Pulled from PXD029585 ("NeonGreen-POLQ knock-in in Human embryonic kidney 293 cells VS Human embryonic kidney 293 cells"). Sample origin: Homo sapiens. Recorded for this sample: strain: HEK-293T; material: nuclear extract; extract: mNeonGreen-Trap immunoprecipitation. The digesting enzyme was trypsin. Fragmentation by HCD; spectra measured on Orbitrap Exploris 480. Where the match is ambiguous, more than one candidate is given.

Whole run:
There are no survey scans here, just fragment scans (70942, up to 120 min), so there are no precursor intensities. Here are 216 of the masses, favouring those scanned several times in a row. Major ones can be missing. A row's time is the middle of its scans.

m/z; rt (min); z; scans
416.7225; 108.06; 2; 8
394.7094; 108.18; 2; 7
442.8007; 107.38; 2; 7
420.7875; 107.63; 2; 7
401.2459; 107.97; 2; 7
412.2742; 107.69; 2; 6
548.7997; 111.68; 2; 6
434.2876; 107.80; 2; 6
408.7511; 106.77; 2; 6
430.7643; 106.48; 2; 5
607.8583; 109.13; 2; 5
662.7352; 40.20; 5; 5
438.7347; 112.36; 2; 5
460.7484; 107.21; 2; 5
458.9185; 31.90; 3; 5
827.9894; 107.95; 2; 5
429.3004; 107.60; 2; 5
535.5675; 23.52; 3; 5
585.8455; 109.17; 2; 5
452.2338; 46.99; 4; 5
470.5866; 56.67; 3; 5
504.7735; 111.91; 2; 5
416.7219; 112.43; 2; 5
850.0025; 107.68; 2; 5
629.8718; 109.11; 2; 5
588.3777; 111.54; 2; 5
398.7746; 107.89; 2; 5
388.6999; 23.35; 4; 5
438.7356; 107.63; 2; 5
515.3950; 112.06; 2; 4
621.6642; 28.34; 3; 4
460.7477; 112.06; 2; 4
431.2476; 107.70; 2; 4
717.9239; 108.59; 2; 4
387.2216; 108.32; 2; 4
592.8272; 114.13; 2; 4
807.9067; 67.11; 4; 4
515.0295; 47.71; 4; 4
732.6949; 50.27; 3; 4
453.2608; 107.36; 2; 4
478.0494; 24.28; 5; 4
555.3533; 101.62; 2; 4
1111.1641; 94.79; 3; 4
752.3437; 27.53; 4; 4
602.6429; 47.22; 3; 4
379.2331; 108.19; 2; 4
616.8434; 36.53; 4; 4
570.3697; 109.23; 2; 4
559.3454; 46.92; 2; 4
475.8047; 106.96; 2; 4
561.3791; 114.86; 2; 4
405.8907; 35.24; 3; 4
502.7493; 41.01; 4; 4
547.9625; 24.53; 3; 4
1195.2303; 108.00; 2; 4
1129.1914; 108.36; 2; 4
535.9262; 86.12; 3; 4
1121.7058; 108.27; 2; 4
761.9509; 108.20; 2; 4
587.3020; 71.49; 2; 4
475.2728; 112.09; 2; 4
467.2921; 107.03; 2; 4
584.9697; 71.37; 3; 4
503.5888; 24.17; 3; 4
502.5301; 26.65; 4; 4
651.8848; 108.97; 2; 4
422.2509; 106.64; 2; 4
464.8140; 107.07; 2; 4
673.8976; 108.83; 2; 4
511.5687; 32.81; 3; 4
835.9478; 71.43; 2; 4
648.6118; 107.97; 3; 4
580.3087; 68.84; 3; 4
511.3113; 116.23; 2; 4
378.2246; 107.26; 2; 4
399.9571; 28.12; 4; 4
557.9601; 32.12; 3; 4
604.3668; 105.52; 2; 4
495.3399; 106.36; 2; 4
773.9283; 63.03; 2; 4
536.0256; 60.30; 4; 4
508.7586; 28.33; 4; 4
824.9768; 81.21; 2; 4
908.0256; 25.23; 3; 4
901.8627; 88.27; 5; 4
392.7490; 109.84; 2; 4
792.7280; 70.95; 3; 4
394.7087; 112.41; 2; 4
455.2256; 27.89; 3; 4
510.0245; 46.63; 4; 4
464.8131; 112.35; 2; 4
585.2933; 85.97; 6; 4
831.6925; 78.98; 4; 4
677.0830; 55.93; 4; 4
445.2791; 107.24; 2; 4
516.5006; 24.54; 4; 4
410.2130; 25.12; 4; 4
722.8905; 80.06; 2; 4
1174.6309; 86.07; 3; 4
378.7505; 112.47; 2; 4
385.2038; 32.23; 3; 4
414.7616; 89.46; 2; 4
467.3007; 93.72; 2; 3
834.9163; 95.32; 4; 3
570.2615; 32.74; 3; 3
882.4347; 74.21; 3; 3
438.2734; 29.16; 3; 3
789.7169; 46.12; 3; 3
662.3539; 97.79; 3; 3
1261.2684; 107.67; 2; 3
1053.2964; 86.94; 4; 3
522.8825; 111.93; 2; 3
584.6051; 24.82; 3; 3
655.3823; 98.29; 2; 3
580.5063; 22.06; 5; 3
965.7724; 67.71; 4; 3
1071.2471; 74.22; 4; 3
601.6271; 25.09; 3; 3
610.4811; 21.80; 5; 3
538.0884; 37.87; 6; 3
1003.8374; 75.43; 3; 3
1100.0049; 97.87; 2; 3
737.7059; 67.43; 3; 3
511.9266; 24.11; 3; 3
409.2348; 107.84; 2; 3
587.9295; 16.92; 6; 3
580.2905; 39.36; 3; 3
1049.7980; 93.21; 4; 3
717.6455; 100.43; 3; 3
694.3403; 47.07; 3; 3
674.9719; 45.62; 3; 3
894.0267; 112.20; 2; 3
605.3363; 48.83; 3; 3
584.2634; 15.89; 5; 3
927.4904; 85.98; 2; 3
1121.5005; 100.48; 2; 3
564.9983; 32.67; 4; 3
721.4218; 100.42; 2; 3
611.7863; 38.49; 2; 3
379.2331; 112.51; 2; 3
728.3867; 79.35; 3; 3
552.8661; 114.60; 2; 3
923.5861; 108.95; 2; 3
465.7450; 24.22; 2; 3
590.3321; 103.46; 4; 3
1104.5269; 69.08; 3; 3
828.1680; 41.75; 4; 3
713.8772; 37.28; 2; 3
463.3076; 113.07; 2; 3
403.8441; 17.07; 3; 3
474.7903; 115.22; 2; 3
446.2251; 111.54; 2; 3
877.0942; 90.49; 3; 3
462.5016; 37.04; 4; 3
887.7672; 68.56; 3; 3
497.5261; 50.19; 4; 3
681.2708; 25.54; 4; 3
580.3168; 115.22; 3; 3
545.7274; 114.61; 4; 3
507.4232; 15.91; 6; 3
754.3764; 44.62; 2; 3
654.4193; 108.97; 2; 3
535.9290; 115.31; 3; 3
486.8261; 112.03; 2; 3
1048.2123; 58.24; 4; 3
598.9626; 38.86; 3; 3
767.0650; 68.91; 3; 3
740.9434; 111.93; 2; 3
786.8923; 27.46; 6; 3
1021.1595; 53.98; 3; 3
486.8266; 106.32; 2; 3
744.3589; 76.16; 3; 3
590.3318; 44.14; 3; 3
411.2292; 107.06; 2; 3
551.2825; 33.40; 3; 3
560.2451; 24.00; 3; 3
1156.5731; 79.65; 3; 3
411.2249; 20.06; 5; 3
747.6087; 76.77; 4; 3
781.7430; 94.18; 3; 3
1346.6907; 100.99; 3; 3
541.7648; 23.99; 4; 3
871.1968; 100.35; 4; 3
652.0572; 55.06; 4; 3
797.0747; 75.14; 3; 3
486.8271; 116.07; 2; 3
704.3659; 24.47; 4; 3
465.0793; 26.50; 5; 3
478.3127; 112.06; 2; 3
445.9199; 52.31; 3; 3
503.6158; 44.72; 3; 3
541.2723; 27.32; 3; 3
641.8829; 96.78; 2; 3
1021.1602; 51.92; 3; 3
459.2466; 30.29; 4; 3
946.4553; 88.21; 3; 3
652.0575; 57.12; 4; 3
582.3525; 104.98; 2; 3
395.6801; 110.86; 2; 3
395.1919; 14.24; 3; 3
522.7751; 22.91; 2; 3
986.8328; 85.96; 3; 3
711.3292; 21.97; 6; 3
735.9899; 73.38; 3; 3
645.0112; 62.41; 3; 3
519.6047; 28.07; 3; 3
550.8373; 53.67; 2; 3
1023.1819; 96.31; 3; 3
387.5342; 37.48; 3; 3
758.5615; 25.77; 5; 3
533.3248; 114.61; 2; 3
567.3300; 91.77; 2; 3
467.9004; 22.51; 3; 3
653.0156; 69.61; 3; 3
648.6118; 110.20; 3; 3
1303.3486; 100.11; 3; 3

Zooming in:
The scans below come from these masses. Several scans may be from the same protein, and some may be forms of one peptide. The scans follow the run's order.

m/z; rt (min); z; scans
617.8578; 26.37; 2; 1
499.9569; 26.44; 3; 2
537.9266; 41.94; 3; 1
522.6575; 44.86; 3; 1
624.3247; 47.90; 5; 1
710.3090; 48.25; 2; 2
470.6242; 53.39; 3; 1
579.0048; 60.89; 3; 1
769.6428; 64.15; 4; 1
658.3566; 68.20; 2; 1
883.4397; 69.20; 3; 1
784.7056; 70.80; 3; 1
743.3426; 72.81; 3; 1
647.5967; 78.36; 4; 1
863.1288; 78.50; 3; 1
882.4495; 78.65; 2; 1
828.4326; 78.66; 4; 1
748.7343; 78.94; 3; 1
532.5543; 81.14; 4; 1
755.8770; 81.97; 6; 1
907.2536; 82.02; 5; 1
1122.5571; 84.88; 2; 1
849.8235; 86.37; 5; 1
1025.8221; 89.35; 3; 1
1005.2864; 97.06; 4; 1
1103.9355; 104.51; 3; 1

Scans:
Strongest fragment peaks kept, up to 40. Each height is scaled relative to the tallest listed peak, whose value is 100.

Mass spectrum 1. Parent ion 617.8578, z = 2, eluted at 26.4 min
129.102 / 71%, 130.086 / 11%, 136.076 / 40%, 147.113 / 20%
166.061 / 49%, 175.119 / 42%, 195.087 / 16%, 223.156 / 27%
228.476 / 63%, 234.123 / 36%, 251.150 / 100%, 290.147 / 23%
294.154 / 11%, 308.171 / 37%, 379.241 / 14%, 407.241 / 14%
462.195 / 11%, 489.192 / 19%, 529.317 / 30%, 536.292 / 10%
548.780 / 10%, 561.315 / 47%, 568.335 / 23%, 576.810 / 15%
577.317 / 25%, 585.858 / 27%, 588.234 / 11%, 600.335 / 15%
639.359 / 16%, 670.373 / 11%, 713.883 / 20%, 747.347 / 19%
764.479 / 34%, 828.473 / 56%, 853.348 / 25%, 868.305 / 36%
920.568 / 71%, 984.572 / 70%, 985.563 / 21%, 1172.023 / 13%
Ions assigned:
mz,ion
147.113,y1+ +K
828.473,y7+
984.572,y9+ +GV
561.315,y10++ +H
251.150,b2+ +LH
308.171,b3+ +G
407.241,b4+ +V
129.102,y1-H2O+
130.086,y1-NH3+
764.479,y7-CH4SO+
920.568,y9-CH4SO+
529.317,y10-CH4SO++
536.292,b10-NH3++
223.156,a2+
585.858,p-CH4SO++
294.154,int. HGV
Leading candidate: LHGVPRPLAM(+15.99)K [0.99]

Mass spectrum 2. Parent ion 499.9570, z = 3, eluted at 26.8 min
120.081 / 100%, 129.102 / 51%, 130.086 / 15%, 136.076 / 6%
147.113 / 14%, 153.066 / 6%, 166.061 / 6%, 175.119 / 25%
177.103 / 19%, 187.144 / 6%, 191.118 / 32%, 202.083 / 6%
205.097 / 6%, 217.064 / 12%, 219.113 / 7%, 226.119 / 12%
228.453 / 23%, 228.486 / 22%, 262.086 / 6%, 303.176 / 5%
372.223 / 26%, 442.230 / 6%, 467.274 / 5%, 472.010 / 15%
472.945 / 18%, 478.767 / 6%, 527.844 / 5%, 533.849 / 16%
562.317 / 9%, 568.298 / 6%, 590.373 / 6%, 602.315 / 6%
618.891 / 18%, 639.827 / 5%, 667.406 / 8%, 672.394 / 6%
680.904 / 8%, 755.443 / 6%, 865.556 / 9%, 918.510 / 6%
Ions assigned:
mz,ion
147.113,y1+ +K
372.223,y3+ +PQ
533.849,y9++
590.373,y10++ +L
618.891,y11++ +G
262.086,b2+ +M(+15.99)N
129.102,y1-H2O+
130.086,y1-NH3+
667.406,y12-NH3++
Leading candidate: M(+15.99)NGLSRPLIKPQK [0.90]

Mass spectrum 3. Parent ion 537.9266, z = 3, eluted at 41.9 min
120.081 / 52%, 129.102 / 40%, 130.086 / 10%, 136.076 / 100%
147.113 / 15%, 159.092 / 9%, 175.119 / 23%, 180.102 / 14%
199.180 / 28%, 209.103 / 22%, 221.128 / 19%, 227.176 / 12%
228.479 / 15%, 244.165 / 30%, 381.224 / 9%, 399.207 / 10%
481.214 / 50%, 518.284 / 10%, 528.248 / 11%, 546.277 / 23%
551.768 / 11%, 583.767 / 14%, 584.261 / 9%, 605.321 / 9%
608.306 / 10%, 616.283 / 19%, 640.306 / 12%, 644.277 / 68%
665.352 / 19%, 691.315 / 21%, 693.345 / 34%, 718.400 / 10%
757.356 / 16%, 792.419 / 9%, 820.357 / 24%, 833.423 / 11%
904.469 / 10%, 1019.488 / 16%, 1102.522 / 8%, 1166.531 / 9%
Ions assigned:
mz,ion
175.119,y1+ +R
399.207,y3+ +SH
528.248,y4+ +E
691.315,y5+ +Y
820.357,y6+ +E
546.277,b5+
693.345,b6+ +F
792.419,b7+ +V
665.352,a6+
120.081,immonium F
136.076,immonium Y
Leading candidate: NRGFAFVEYESHR [0.99]
Looks chimeric with: HATGNYIIIM(+15.99)DADLSHHPK, charge 4, m/z 538.02; its peaks: y1+ 147.113, b2+ 209.103, y2+ 244.165, y3+ 381.224, b5+ 481.214, y4+ 518.284, b6+ 644.277, y6+ 718.400, b7+ 757.356, y7+ 833.423, y9+ 1019.488, y10+ 1166.531

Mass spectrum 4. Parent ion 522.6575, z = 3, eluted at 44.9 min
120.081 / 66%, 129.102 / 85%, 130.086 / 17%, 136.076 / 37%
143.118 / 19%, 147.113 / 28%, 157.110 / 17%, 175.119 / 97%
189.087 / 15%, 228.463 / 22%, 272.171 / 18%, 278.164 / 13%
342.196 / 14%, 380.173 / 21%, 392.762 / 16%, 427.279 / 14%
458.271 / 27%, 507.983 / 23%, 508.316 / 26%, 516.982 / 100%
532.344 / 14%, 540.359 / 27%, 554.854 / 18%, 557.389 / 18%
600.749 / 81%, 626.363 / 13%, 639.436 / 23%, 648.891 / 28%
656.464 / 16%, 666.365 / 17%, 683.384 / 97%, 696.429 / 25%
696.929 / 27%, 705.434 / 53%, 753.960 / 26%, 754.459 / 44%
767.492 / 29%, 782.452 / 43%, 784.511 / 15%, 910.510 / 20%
Ions assigned:
mz,ion
175.119,y1+ +R
557.389,y4+ +ILR
784.511,y6+ +QV
392.762,y6++
554.854,y10++
648.891,y12++ +ST
705.434,y13++ +L
458.271,b4+
278.164,b5++ +P
626.363,b6+ +A
683.384,b7+ +G
342.196,b7++
782.452,b8+ +V
910.510,b9+ +Q
696.429,b13++
157.110,y1-H2O+
427.279,y3-NH3+
540.359,y4-NH3+
639.436,y5-NH3+
767.492,y6-NH3+
754.459,a8+
516.982,p-NH3+++
189.087,int. ST
696.929,b13++ 13C
Leading candidate: RLSTPAGVQVILRR [0.99]

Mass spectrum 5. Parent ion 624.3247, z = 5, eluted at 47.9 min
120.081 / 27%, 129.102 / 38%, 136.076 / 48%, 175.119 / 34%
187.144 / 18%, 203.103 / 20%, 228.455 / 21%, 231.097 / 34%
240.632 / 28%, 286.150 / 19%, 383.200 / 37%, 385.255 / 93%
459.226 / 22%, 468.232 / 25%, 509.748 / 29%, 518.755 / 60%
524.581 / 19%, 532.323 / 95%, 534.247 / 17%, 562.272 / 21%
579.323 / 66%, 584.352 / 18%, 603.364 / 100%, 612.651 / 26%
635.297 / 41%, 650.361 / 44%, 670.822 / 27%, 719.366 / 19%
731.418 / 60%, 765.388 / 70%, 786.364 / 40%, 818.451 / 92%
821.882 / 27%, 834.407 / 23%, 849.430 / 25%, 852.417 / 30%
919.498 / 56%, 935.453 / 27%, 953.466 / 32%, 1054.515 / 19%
Ions assigned:
mz,ion
534.247,y5+
635.297,y6+ +T
849.430,y8+ +TI
719.366,b19+++
129.102,y1-H2O+
120.081,immonium F
Leading candidate: MAFKEPKPMSKEPKPDSNLLTITSGQDK [0.60]

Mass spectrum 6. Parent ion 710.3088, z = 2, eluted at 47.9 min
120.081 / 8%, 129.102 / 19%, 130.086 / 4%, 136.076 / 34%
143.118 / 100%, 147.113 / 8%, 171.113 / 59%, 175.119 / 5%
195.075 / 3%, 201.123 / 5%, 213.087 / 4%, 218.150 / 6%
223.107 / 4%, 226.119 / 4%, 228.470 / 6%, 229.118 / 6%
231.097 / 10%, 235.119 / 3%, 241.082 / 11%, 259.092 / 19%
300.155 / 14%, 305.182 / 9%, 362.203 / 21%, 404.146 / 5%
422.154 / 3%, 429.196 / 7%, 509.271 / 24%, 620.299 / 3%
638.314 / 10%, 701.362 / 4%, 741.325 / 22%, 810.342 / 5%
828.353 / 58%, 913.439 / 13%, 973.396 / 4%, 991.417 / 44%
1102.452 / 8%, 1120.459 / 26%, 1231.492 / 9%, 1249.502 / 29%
Ions assigned:
mz,ion
147.113,y1+ +K
218.150,y2+ +A
305.182,y3+ +S
362.203,y4+ +G
509.271,y5+ +F
638.314,y6+ +E
741.325,y7+ +C
828.353,y8+ +S
991.417,y9+ +Y
1120.459,y10+ +E
1249.502,y11+ +E
171.113,b2+ +AV
300.155,b3+ +E
429.196,b4+ +E
129.102,y1-H2O+
130.086,y1-NH3+
201.123,y2-NH3+
620.299,y6-H2O+
810.342,y8-H2O+
1102.452,y10-H2O+
1231.492,y11-H2O+
143.118,a2+
229.118,int. VE
231.097,int. EE-CO
241.082,int. EE-H2O
259.092,int. EE
404.146,int. EEY-H2O
422.154,int. EEY
120.081,immonium F
136.076,immonium Y
Leading candidate: AVEEYSCEFGSAK [0.99]

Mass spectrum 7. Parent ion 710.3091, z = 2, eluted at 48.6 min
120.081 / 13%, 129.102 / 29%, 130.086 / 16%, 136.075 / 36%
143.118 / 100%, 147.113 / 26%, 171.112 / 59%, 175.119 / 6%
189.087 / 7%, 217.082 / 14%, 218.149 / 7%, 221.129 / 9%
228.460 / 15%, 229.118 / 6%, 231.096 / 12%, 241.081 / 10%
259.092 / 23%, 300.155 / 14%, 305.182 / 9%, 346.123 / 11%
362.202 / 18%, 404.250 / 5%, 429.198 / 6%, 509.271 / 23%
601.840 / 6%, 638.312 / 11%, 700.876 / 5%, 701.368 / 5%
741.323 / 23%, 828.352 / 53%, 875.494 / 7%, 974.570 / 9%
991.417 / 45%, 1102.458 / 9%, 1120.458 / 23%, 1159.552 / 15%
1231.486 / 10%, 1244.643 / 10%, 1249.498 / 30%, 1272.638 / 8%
The same precursor as scan 6. Shared peaks include that scan's y4+, y5+, y6+, y7+, y8+, y9+, y10+ and y11+.
Ions assigned:
mz,ion
147.113,y1+ +K
218.149,y2+ +A
305.182,y3+ +S
362.202,y4+ +G
509.271,y5+ +F
638.312,y6+ +E
741.323,y7+ +C
828.352,y8+ +S
991.417,y9+ +Y
1120.458,y10+ +E
1249.498,y11+ +E
171.112,b2+ +AV
300.155,b3+ +E
429.198,b4+ +E
129.102,y1-H2O+
130.086,y1-NH3+
1102.458,y10-H2O+
1231.486,y11-H2O+
143.118,a2+
229.118,int. VE
231.096,int. EE-CO
241.081,int. EE-H2O
259.092,int. EE
120.081,immonium F
136.075,immonium Y
Leading candidate: AVEEYSCEFGSAK [0.99]

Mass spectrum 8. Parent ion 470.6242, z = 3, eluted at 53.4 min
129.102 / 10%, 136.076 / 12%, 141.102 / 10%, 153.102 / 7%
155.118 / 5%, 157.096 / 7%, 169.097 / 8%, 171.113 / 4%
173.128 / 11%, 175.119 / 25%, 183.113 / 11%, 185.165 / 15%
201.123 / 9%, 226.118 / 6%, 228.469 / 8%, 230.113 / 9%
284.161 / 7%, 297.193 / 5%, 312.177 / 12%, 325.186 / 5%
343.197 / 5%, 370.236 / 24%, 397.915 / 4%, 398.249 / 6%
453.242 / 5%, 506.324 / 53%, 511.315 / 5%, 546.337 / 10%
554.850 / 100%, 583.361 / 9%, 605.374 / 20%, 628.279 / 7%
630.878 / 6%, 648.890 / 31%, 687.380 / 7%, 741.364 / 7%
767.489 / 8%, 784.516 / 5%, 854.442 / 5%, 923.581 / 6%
Compared with scan 4, this peptide measures about 156.10 Da lighter. Recurring here: that scan's y1+, y6+, y10++ and y12++.
Ions assigned:
mz,ion
175.119,y1+ +R
784.516,y6+
506.324,y9++ +AGV
554.850,y10++ +P
370.236,y10+++
605.374,y11++ +T
648.890,y12++ +S
201.123,b2+ +LS
767.489,y6-NH3+
923.581,y8-NH3+
546.337,y10-NH3++
183.113,b2-H2O+
284.161,b3-H2O+
173.128,a2+
129.102,int. GV-CO
141.102,int. PA-CO
157.096,int. GV
169.097,int. PA
226.118,int. PAG
325.186,int. PAGV
453.242,int. PAGVQ
Leading candidate: LSTPAGVQVILRR [0.99]

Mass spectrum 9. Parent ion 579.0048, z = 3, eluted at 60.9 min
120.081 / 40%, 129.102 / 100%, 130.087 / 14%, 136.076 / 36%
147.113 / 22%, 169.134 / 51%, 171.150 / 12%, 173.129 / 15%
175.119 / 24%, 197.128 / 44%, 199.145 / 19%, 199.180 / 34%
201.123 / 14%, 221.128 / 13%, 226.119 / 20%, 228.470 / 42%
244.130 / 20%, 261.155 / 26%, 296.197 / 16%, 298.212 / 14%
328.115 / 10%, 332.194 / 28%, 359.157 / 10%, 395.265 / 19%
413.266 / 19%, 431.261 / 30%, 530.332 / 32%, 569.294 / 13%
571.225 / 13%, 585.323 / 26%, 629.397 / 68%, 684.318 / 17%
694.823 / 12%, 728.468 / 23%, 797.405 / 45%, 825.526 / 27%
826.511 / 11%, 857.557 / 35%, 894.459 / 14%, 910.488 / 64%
Ions assigned:
mz,ion
147.113,y1+ +K
261.155,y2+ +N
332.194,y3+ +A
431.261,y4+ +V
530.332,y5+ +V
629.397,y6+ +V
728.468,y7+ +V
825.526,y8+ +P
413.266,y8++
585.323,b5+
797.405,b7+ +PD
910.488,b8+ +L
129.102,y1-H2O+
130.087,y1-NH3+
244.130,y2-NH3+
199.180,a2+
169.134,int. PV-CO
171.150,int. VV-CO
197.128,int. PV
199.145,int. VV
296.197,int. PVV
298.212,int. VVV
328.115,int. DPD
359.157,int. DKD
395.265,int. PVVV
Leading candidate: LLDKDPDLPVVVVANK [0.99]

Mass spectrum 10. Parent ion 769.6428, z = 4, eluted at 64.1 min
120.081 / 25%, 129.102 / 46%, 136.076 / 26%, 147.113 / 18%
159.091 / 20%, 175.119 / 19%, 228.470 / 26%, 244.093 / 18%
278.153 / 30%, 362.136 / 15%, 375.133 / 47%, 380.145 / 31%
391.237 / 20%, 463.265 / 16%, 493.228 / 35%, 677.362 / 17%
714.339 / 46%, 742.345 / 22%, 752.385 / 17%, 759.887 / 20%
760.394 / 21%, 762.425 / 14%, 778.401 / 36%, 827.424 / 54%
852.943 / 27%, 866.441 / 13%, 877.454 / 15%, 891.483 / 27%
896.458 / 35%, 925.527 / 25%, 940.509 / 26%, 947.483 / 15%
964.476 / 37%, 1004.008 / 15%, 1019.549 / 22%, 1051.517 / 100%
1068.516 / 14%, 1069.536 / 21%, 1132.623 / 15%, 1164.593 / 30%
Ions assigned:
mz,ion
147.113,y1+ +K
677.362,y6+
778.401,y7+ +T
891.483,y8+ +I
1019.549,y9+ +Q
1132.623,y10+ +L
759.887,y13++ +EQE
852.943,y15++ +SV
896.458,y16++ +S
1004.008,y18++ +NT
1068.516,y19++ +E
714.339,b6+
827.424,b7+ +I
940.509,b8+ +L
1069.536,b9+ +E
129.102,y1-H2O+
760.394,y7-H2O+
Leading candidate: KEVNQDILENTSSVEQELQITTGRESK [0.99]

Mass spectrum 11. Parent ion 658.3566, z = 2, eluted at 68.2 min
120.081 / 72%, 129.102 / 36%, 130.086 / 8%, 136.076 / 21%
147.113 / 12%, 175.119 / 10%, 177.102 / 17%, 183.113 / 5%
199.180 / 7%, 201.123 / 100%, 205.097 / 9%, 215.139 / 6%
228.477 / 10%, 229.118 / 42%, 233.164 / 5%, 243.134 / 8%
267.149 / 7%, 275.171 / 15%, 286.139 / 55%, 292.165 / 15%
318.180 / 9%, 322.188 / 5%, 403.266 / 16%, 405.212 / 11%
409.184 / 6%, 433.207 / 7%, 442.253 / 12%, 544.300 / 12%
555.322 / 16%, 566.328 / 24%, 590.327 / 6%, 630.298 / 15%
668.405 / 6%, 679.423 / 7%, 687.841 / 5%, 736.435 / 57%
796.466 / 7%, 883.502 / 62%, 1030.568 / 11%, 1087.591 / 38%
Ions assigned:
mz,ion
147.113,y1+ +K
275.171,y3+ +GA
403.266,y4+ +K
566.328,y5+ +Y
736.435,y7+ +GI
883.502,y8+ +F
442.253,y8++
1030.568,y9+ +F
1087.591,y10+ +G
544.300,y10++
229.118,b2+ +DL
286.139,b3+ +G
433.207,b4+ +F
129.102,y1-H2O+
130.086,y1-NH3+
201.123,a2+
405.212,a4+
177.102,int. GF-CO
205.097,int. GF
292.165,int. YK
318.180,int. LGF
409.184,int. GFFG
120.081,immonium F
136.076,immonium Y
Leading candidate: DLGFFGIYKGAK [0.99]

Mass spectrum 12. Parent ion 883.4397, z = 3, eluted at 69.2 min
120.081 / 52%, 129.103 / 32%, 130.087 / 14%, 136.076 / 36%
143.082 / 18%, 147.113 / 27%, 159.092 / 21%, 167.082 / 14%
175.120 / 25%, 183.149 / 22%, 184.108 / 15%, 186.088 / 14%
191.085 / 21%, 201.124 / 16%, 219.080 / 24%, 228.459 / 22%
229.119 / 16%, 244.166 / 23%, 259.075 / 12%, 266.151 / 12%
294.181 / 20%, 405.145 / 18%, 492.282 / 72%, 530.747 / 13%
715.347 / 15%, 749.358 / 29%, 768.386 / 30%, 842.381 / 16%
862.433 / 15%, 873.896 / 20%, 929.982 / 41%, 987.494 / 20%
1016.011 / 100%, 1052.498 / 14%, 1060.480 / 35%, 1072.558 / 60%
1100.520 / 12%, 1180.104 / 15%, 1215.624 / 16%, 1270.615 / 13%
Ions assigned:
mz,ion
175.120,y1+ +R
929.982,y18++
987.494,y19++ +D
1016.011,y20++ +G
1072.558,y21++ +L
219.080,b2+ +SM
405.145,b4+ +AD
191.085,a2+
Leading candidate: SMADVLGDGGNSSLTISEGPIVSERR isolated at M+1 [0.90]

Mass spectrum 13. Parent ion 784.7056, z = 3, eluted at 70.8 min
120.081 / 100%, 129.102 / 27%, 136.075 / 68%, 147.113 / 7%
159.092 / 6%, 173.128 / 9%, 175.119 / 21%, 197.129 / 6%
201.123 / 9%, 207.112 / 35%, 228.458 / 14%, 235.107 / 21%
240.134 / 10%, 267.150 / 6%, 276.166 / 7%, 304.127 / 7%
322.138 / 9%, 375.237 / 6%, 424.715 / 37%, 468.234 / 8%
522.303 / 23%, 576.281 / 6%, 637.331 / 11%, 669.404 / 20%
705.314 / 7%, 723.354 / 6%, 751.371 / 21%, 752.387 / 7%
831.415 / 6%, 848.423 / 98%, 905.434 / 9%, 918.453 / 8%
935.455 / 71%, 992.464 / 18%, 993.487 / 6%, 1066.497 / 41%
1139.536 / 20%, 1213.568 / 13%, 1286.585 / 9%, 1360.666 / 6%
Ions assigned:
mz,ion
175.119,y1+ +R
276.166,y2+ +T
375.237,y3+ +V
522.303,y4+ +F
637.331,y5+ +D
751.371,y6+ +N
848.423,y7+ +P
424.715,y7++
935.455,y8+ +S
468.234,y8++
1066.497,y9+ +M
1213.568,y10+ +F
235.107,b2+ +YA
322.138,b3+ +S
992.464,b9+
1139.536,b10+ +F
1286.585,b11+ +F
304.127,b3-H2O+
207.112,a2+
173.128,int. SI-CO
201.123,int. SI
120.081,immonium F
136.075,immonium Y
Leading candidate: YASIEKNGEFFMSPNDFVTR [0.99]

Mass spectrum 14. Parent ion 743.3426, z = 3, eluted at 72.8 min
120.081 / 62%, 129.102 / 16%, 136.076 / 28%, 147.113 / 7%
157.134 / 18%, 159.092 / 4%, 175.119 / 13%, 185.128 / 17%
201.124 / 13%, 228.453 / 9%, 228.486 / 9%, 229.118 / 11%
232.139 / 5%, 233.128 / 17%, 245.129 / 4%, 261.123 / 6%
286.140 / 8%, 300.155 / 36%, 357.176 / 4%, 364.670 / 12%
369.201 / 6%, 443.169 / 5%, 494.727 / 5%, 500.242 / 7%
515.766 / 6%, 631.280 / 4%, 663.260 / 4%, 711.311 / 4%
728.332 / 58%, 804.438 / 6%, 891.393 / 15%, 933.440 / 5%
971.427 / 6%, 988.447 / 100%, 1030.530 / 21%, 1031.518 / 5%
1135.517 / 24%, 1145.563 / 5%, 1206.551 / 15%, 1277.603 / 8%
Ions assigned:
mz,ion
175.119,y1+ +R
232.139,y2+ +G
369.201,y3+ +H
500.242,y4+ +M
631.280,y5+ +M
728.332,y6+ +P
364.670,y6++
891.393,y7+ +Y
988.447,y8+ +P
494.727,y8++
1135.517,y9+ +F
1206.551,y10+ +A
1277.603,y11+ +A
185.128,b2+ +LA
300.155,b3+ +D
711.311,y6-NH3+
971.427,y8-NH3+
157.134,a2+
201.124,int. DL-CO
229.118,int. DL
233.128,int. PY-CO
245.129,int. FP
261.123,int. PY
286.140,int. DLG
357.176,int. ADLG
120.081,immonium F
136.076,immonium Y
Leading candidate: LADLGYGCGTAAFPYPMMHGR [0.99]

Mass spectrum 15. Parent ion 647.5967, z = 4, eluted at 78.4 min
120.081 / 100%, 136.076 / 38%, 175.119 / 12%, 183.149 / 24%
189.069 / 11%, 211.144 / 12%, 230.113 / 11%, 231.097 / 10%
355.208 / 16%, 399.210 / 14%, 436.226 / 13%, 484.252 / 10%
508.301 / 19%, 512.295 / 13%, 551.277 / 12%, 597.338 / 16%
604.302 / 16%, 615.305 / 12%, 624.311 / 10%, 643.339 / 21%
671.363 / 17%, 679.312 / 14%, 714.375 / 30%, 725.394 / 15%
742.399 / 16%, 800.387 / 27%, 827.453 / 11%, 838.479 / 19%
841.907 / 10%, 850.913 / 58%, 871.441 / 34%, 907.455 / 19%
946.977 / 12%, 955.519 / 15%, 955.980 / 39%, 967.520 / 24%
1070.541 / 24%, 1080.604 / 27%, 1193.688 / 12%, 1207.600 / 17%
Ions assigned:
mz,ion
355.208,y3+ +HAK
484.252,y4+ +E
597.338,y5+ +L
725.394,y6+ +Q
838.479,y7+ +I
967.520,y8+ +E
1080.604,y9+ +L
1193.688,y10+ +L
508.301,b4+
671.363,b5+ +Y
742.399,b6+ +A
871.441,b7+ +E
436.226,b7++
624.311,b10++ +FTQ
551.277,b9-H2O++
615.305,b10-H2O++
643.339,p-NH3++++
230.113,int. TQ
120.081,immonium F
136.076,immonium Y
Leading candidate: RHLTYAEFTQFLLEIQLEHAK [0.99]
Looks chimeric with: MGFTELPLTGSTFHDQIAMLSHR, charge 4, m/z 648.07; its peaks: y1+ 175.119, b2+ 189.069, y3+ 399.210, y4+ 512.295, b6+ 679.312, y6+ 714.375, y7+ 827.453, y8+ 955.519, y9+ 1070.541, y10+ 1207.600

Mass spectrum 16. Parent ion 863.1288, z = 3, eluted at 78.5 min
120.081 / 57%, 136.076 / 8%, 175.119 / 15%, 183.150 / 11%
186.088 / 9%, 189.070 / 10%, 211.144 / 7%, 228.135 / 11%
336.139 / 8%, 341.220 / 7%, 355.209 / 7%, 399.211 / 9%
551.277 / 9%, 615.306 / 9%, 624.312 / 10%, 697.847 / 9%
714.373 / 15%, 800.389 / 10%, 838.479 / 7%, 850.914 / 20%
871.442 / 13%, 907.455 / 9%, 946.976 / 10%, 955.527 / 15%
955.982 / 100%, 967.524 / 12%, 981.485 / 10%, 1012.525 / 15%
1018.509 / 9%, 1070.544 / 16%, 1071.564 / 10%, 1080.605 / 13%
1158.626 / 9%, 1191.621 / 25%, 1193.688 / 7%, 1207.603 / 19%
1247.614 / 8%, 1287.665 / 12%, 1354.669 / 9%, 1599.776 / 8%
The same neutral mass as scan 15, at another charge and at about the same time. Shared peaks include scan 15's b7+, b10++, y3+, y7+, y8+, y9+ and y10+.
Ions assigned:
mz,ion
355.209,y3+ +HAK
838.479,y7+
967.524,y8+ +E
1080.605,y9+ +L
1193.688,y10+ +L
871.442,b7+
1018.509,b8+ +F
1247.614,b10+ +TQ
624.312,b10++
697.847,b11++ +F
551.277,b9-H2O++
615.306,b10-H2O++
120.081,immonium F
136.076,immonium Y
Leading candidate: RHLTYAEFTQFLLEIQLEHAK [0.90]
Looks chimeric with: MGFTELPLTGSTFHDQIAMLSHR, charge 3, m/z 863.76; its peaks: y1+ 175.119, b2+ 189.070, b3+ 336.139, y3+ 399.211, y6+ 714.373, y9+ 1070.544, y10+ 1207.603, y11+ 1354.669, y14+ 1599.776

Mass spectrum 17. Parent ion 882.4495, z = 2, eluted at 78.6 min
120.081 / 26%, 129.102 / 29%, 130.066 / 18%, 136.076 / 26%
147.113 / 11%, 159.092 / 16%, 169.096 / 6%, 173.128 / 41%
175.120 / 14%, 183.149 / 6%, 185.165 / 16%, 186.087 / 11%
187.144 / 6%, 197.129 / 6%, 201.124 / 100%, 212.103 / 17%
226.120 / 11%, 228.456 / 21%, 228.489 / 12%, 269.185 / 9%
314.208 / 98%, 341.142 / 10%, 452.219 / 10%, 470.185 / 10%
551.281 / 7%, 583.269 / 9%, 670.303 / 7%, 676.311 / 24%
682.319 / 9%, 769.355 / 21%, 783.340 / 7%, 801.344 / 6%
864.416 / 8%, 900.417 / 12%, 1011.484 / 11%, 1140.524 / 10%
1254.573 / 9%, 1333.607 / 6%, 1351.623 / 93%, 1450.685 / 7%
Ions assigned:
mz,ion
147.113,y1+ +K
452.219,y4+ +MSS
551.281,y5+ +V
682.319,y6+ +M
769.355,y7+ +S
1011.484,y9+ +EL
1140.524,y10+ +E
1254.573,y11+ +N
1351.623,y12+ +P
676.311,y12++
1450.685,y13+ +V
201.124,b2+ +SI
314.208,b3+ +L
129.102,y1-H2O+
864.416,y8-H2O+
1333.607,y12-H2O+
173.128,a2+
197.129,int. VP
212.103,int. PN
470.185,int. PNEE
583.269,int. PNEEL
670.303,int. PNEELS
Leading candidate: SILVPNEELSMVMSSK [0.99]

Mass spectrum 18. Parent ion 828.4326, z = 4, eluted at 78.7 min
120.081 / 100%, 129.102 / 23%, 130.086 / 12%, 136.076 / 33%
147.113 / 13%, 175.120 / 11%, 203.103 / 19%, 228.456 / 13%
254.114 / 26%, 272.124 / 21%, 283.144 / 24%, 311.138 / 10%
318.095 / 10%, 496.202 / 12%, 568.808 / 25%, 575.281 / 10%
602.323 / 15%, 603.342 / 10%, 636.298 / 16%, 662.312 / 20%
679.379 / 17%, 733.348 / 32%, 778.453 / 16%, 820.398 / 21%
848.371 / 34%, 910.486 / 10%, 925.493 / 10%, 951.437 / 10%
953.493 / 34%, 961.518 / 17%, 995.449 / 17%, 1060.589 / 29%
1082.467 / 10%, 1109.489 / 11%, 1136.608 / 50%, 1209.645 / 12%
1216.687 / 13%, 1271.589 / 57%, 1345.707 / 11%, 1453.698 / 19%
Ions assigned:
mz,ion
175.120,y1+ +R
602.323,y5+
820.398,y7+ +SM
951.437,y8+ +M
910.486,b8+
603.342,b11++ +PVV
1136.608,b21-NH3++
Leading candidate: LLDKDPDLPVVVVANKQDLSEAMSMGELQR [0.60]
Looks chimeric with: DGFPGPEDFGPEENFDASEEAAR, charge 3, m/z 828.35; its peaks: y5+ 575.281, y6+ 662.312, y7+ 733.348, y8+ 848.371, y9+ 995.449, y10+ 1109.489

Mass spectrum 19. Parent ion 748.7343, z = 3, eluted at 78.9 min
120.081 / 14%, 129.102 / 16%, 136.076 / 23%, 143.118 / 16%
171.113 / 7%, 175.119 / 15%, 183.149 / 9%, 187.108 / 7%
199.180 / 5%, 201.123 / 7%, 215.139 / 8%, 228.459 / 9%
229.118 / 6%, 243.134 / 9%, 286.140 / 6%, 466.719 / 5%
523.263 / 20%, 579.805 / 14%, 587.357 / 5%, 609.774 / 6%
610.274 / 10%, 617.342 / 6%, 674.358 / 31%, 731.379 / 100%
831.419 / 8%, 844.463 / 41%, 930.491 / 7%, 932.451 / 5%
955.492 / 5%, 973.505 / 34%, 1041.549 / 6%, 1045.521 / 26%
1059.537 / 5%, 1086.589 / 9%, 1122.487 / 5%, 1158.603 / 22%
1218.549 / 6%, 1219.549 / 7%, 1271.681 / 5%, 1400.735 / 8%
Ions assigned:
mz,ion
175.119,y1+ +R
617.342,y5+
674.358,y6+ +G
731.379,y7+ +G
844.463,y8+ +I
973.505,y9+ +E
1086.589,y10+ +L
831.419,b7+
930.491,b8+ +V
1045.521,b9+ +D
523.263,b9++
1158.603,b10+ +L
579.805,b10++
1271.681,b11+ +L
1400.735,b12+ +E
955.492,y9-H2O+
183.149,a2+
143.118,int. IG-CO
171.113,int. IG
201.123,int. EV-CO
215.139,int. LE-CO
229.118,int. EV
243.134,int. LE
120.081,immonium F
Leading candidate: LPTKDFEVDLLEIGGSQNLR [0.98]

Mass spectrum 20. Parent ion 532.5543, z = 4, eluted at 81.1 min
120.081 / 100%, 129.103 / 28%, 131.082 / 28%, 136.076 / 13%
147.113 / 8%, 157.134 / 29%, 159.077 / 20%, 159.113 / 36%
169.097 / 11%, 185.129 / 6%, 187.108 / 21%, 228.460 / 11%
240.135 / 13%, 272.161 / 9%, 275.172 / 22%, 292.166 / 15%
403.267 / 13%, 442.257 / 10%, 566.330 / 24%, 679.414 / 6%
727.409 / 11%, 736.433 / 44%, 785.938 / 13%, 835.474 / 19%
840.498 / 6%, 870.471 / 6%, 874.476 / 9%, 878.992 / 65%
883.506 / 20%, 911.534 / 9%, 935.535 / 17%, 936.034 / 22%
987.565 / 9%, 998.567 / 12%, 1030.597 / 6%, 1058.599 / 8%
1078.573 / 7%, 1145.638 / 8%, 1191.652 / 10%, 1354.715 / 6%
Relative to scan 11, this peptide measures about 811.49 Da heavier. The peaks in common include that scan's y1+, y3+, y4+, y5+, y7+, y8+ and y8++.
Ions assigned:
mz,ion
147.113,y1+ +K
275.172,y3+ +GA
403.267,y4+ +K
566.330,y5+ +Y
679.414,y6+ +I
736.433,y7+ +G
883.506,y8+ +F
442.257,y8++
785.938,y14++
835.474,y15++ +V
878.992,y16++ +S
935.535,y17++ +L
187.108,b2+ +VS
129.103,y1-H2O+
727.409,y13-H2O++
870.471,y16-NH3++
169.097,b2-H2O+
240.135,b3-H2O+
159.113,a2+
131.082,int. SA-CO
157.134,int. AL-CO
159.077,int. SA
185.129,int. AL
272.161,int. SAL
292.166,int. YK
120.081,immonium F
136.076,immonium Y
936.034,y17++ 13C
Leading candidate: VSALSVVRDLGFFGIYKGAK [0.99]

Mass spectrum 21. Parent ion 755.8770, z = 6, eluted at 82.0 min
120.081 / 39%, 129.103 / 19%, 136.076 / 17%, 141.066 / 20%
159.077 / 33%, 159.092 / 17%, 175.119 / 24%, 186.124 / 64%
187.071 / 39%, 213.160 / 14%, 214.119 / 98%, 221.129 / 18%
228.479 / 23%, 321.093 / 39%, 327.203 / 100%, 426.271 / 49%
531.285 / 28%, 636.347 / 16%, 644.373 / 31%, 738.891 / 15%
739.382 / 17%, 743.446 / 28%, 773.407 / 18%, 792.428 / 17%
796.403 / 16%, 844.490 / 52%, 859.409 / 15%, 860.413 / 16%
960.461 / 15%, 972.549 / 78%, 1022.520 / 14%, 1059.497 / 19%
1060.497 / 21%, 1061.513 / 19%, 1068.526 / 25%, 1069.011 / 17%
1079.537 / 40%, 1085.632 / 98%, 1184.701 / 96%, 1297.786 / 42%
Ions assigned:
mz,ion
175.119,y1+ +R
636.347,y5+
773.407,y6+ +H
738.891,y12++
796.403,y13++ +D
1068.526,y17++
187.071,b2+ +GE
159.077,a2+
120.081,immonium F
159.092,immonium W
Leading candidate: GEVTFEDVKQVFGQTTIHQHIPFNWDSEFVQLHFGKER [0.60]
Looks chimeric with: NVIVLQTVLQEVR, charge 2, m/z 755.95; its peaks: b2+ 214.119, b3+ 327.203, b4+ 426.271, y5+ 644.373, y6+ 743.446, y7+ 844.490, y8+ 972.549, y9+ 1085.632, y10+ 1184.701, y11+ 1297.786

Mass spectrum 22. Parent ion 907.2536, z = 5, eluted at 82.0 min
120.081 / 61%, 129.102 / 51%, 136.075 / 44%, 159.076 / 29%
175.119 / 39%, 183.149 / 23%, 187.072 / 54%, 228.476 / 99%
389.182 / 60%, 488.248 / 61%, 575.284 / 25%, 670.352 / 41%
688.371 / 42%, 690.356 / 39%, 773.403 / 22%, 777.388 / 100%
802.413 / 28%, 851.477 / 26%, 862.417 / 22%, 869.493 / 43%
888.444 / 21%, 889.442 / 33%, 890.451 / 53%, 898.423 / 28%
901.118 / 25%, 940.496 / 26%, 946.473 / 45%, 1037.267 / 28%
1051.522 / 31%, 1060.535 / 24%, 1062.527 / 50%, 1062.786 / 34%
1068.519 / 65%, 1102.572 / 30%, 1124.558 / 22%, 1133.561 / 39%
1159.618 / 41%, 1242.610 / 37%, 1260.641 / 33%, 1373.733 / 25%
Ions assigned:
mz,ion
175.119,y1+ +R
773.403,y6+
889.442,y14++
946.473,y15++ +N
1068.519,y17++ +PF
187.072,b2+ +GE
1133.561,b10+
690.356,b12++ +VF
159.076,a2+
120.081,immonium F
Leading candidate: GEVTFEDVKQVFGQTTIHQHIPFNWDSEFVQLHFGKER isolated at M+2 [0.60]

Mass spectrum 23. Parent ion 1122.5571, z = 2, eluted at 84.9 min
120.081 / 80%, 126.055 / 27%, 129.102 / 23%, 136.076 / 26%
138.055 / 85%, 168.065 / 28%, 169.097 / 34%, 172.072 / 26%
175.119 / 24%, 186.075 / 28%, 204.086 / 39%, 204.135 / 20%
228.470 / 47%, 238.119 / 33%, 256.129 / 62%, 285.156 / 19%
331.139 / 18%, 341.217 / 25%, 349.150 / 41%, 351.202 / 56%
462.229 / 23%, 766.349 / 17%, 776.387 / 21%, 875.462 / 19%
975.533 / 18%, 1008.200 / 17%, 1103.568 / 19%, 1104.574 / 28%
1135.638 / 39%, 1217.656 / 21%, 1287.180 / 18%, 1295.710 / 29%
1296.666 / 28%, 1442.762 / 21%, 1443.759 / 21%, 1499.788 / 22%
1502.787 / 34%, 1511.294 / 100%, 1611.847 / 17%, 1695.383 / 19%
Ions assigned:
mz,ion
175.119,y1+ +R
462.229,y4+ +TGE
776.387,y7+ +NSI
875.462,y8+ +V
1103.568,y10+ +EV
172.072,b2+ +NG
285.156,b3+ +L
Leading candidate: NGLACLACGPQLEVVNSITGER [0.90]

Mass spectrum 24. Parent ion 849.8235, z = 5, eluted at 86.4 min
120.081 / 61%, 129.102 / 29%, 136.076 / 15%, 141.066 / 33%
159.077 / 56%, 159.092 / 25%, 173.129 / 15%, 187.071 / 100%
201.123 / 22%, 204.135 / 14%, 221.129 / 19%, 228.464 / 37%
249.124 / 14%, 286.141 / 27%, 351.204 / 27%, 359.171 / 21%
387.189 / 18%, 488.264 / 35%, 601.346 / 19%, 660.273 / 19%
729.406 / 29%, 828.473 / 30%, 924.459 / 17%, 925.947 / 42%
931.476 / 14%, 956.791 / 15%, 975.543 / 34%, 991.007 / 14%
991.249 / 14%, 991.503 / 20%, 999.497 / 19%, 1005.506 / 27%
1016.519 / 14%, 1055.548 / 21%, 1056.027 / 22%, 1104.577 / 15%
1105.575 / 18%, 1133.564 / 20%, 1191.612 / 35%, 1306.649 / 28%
Ions assigned:
mz,ion
204.135,y2+ +GK
351.204,y3+ +F
488.264,y4+ +H
601.346,y5+ +L
201.123,y5+++
729.406,y6+ +Q
828.473,y7+ +V
975.543,y8+ +F
1104.577,y9+ +E
1191.612,y10+ +S
1306.649,y11+ +D
925.947,y15++
187.071,b2+ +GE
286.141,b3+ +V
387.189,b4+ +T
1005.506,b9+
1133.564,b10+ +Q
129.102,y1-H2O+
931.476,b17-H2O++
159.077,a2+
221.129,int. TF-CO
249.124,int. TF
359.171,int. PFN
120.081,immonium F
159.092,immonium W
1105.575,y9+ 13C
Leading candidate: GEVTFEDVKQVFGQTTIHQHIPFNWDSEFVQLHFGK [0.90]

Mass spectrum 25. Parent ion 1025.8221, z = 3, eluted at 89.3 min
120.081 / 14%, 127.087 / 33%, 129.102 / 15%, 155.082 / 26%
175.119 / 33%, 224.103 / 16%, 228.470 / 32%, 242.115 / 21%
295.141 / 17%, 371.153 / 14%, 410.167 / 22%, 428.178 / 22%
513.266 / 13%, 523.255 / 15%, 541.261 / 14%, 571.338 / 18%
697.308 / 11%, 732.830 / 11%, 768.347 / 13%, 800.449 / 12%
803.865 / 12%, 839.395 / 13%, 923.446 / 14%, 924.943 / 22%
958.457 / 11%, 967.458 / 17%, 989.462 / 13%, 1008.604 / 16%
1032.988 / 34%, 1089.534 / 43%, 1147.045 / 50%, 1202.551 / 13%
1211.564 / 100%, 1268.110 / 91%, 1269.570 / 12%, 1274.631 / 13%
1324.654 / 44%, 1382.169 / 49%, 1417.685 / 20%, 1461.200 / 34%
Ions assigned:
mz,ion
175.119,y1+ +R
571.338,y4+ +PLW
800.449,y6+ +QT
1274.631,y11+
924.943,y16++
989.462,y17++ +E
1032.988,y18++ +S
1089.534,y19++ +L
1147.045,y20++ +D
1211.564,y21++ +E
1268.110,y22++ +L
1324.654,y23++ +L
1382.169,y24++ +D
1417.685,y25++ +A
1461.200,y26++ +S
155.082,b2+ +GP
242.115,b3+ +S
428.178,b5+ +AD
541.261,b6+ +L
958.457,b18++
1202.551,b23++
224.103,b3-H2O+
295.141,b4-H2O+
410.167,b5-H2O+
523.255,b6-H2O+
127.087,a2+
513.266,a6+
Leading candidate: GPSADLLEDLSESRECVNCGSIQTPLWR [0.99]

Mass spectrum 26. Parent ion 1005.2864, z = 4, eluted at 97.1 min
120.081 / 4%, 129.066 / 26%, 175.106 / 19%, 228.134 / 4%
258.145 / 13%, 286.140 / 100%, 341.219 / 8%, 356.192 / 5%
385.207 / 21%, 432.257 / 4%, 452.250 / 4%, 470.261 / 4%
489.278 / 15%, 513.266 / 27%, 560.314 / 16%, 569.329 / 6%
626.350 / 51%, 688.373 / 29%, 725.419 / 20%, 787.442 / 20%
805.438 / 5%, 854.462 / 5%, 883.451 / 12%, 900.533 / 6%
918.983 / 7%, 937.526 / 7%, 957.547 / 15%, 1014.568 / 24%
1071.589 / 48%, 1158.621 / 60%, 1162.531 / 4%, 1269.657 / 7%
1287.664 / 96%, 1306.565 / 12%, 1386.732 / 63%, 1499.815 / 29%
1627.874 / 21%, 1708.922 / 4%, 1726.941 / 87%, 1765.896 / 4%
Ions assigned:
mz,ion
937.526,y8+
356.192,y9+++ +E
1765.896,y16+
883.451,y16++
918.983,y17++ +A
725.419,b7+
1726.941,b15+
1708.922,b15-H2O+
120.081,immonium F
Leading candidate: ELGLQAIDNQREVFLLAASIAPAGPTFEEPGTVHIWK [0.60]

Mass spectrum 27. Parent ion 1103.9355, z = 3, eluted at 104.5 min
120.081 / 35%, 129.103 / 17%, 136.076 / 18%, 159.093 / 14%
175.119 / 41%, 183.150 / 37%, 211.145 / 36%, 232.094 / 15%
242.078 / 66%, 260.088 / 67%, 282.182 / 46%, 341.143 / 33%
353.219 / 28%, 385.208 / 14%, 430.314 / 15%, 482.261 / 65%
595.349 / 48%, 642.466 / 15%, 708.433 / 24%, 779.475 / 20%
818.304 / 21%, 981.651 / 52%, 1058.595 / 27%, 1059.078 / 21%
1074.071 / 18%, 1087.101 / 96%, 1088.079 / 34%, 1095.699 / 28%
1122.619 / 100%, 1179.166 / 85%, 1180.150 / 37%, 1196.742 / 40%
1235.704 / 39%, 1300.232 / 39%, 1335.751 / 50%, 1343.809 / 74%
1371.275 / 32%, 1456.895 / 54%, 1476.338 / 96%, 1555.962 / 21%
Ions assigned:
mz,ion
175.119,y1+ +R
430.314,y3+ +K(+14.02)I
642.466,y5+ +IV
981.651,y8+ +PLE
1095.699,y9+ +N
1196.742,y10+ +T
1343.809,y11+ +F
1456.895,y12+ +I
1555.962,y13+ +V
1058.595,y20++
1087.101,y21++ +G
1122.619,y22++ +A
1179.166,y23++ +L
1235.704,y24++ +I
1300.232,y25++ +E
1335.751,y26++ +A
1371.275,y27++ +A
1476.338,y29++ +PL
260.088,b3+ +DGS
242.078,b3-H2O+
341.143,b4-H2O+
232.094,a3+
183.150,int. PL-CO
211.145,int. PL
282.182,int. PLA
353.219,int. PLAA
385.208,int. LAAE
482.261,int. PLAAE
595.349,int. PLAAEI
120.081,immonium F
Leading candidate: DGSVPLAAEILAGGCAGGSQVIFTNPLEIVK(+14.02)IR [0.85]

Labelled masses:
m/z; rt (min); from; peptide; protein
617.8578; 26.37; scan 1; LHGVPRPLAM(+15.99)K; GATA6 (or a close relative)
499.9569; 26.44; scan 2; M(+15.99)NGLSRPLIKPQK; GATA6
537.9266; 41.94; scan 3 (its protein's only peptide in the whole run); NRGFAFVEYESHR; A1CF (or a close relative) (rests on one peptide)
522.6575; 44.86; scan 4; RLSTPAGVQVILRR; MRPL34
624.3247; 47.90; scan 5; MAFKEPKPMSKEPKPDSNLLTITSGQDK (uncertain); MLLT3, if the peptide is right
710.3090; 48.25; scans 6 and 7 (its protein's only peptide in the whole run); AVEEYSCEFGSAK; SLC25A3 (rests on one peptide)
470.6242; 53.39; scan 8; LSTPAGVQVILRR; MRPL34
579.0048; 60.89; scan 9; LLDKDPDLPVVVVANK; ARL10
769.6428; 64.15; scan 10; KEVNQDILENTSSVEQELQITTGRESK; AHCTF1
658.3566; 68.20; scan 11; DLGFFGIYKGAK; SLC25A13
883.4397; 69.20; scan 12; SMADVLGDGGNSSLTISEGPIVSERR isolated at M+1; AHCTF1
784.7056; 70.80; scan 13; YASIEKNGEFFMSPNDFVTR; SLC25A13
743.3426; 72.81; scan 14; LADLGYGCGTAAFPYPMMHGR; C5orf24
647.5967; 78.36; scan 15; RHLTYAEFTQFLLEIQLEHAK; SLC25A13
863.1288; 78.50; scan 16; RHLTYAEFTQFLLEIQLEHAK; SLC25A13
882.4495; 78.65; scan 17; SILVPNEELSMVMSSK; AHCTF1
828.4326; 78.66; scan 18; LLDKDPDLPVVVVANKQDLSEAMSMGELQR (uncertain); ARL10, if the peptide is right
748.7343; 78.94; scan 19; LPTKDFEVDLLEIGGSQNLR; ARL10
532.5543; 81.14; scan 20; VSALSVVRDLGFFGIYKGAK; SLC25A13
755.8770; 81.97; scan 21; GEVTFEDVKQVFGQTTIHQHIPFNWDSEFVQLHFGKER (uncertain); SLC25A13, if the peptide is right
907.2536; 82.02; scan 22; GEVTFEDVKQVFGQTTIHQHIPFNWDSEFVQLHFGKER isolated at M+2 (uncertain); SLC25A13, if the peptide is right
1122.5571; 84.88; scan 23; NGLACLACGPQLEVVNSITGER; AHCTF1
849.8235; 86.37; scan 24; GEVTFEDVKQVFGQTTIHQHIPFNWDSEFVQLHFGK; SLC25A13
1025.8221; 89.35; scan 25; GPSADLLEDLSESRECVNCGSIQTPLWR; GATA6
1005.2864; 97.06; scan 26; ELGLQAIDNQREVFLLAASIAPAGPTFEEPGTVHIWK (uncertain); ARL10, if the peptide is right
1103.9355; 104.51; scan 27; DGSVPLAAEILAGGCAGGSQVIFTNPLEIVK(+14.02)IR; SLC25A13

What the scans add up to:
- Scans 1, 2 and 25: 3 peptides of Transcription factor GATA-6 (GATA6, Q92908). These scans cover residues 375-402, 420-432 and 474-484 of its 595 residues. 1 of the peptides could also come from a close relative.
- Scans 4 and 8: 2 peptides of Large ribosomal subunit protein bL34m (MRPL34, Q9BQ48). These scans cover residues 69-82 of its 92 residues.
- Scans 9 and 19: 2 peptides of ADP-ribosylation factor-like protein 10 (ARL10, Q8N8L6). These scans cover residues 117-136 and 171-186 of its 244 residues. Scans 18 and 26 may belong here too.
- Scans 10, 12, 17 and 23: 4 peptides of Protein ELYS (AHCTF1, Q8WYP5). These scans cover residues 43-64, 1452-1477, 1816-1842 and 2030-2045 of its 2266 residues.
- Scans 11, 13, 15, 16, 20, 24 and 27: 6 peptides of Electrogenic aspartate/glutamate antiporter SLC25A13, mitochondrial (SLC25A13, Q9UJS0). These scans cover residues 24-43, 105-140, 144-164, 423-455 and 468-487 of its 675 residues. Scans 21 and 22 may belong here too.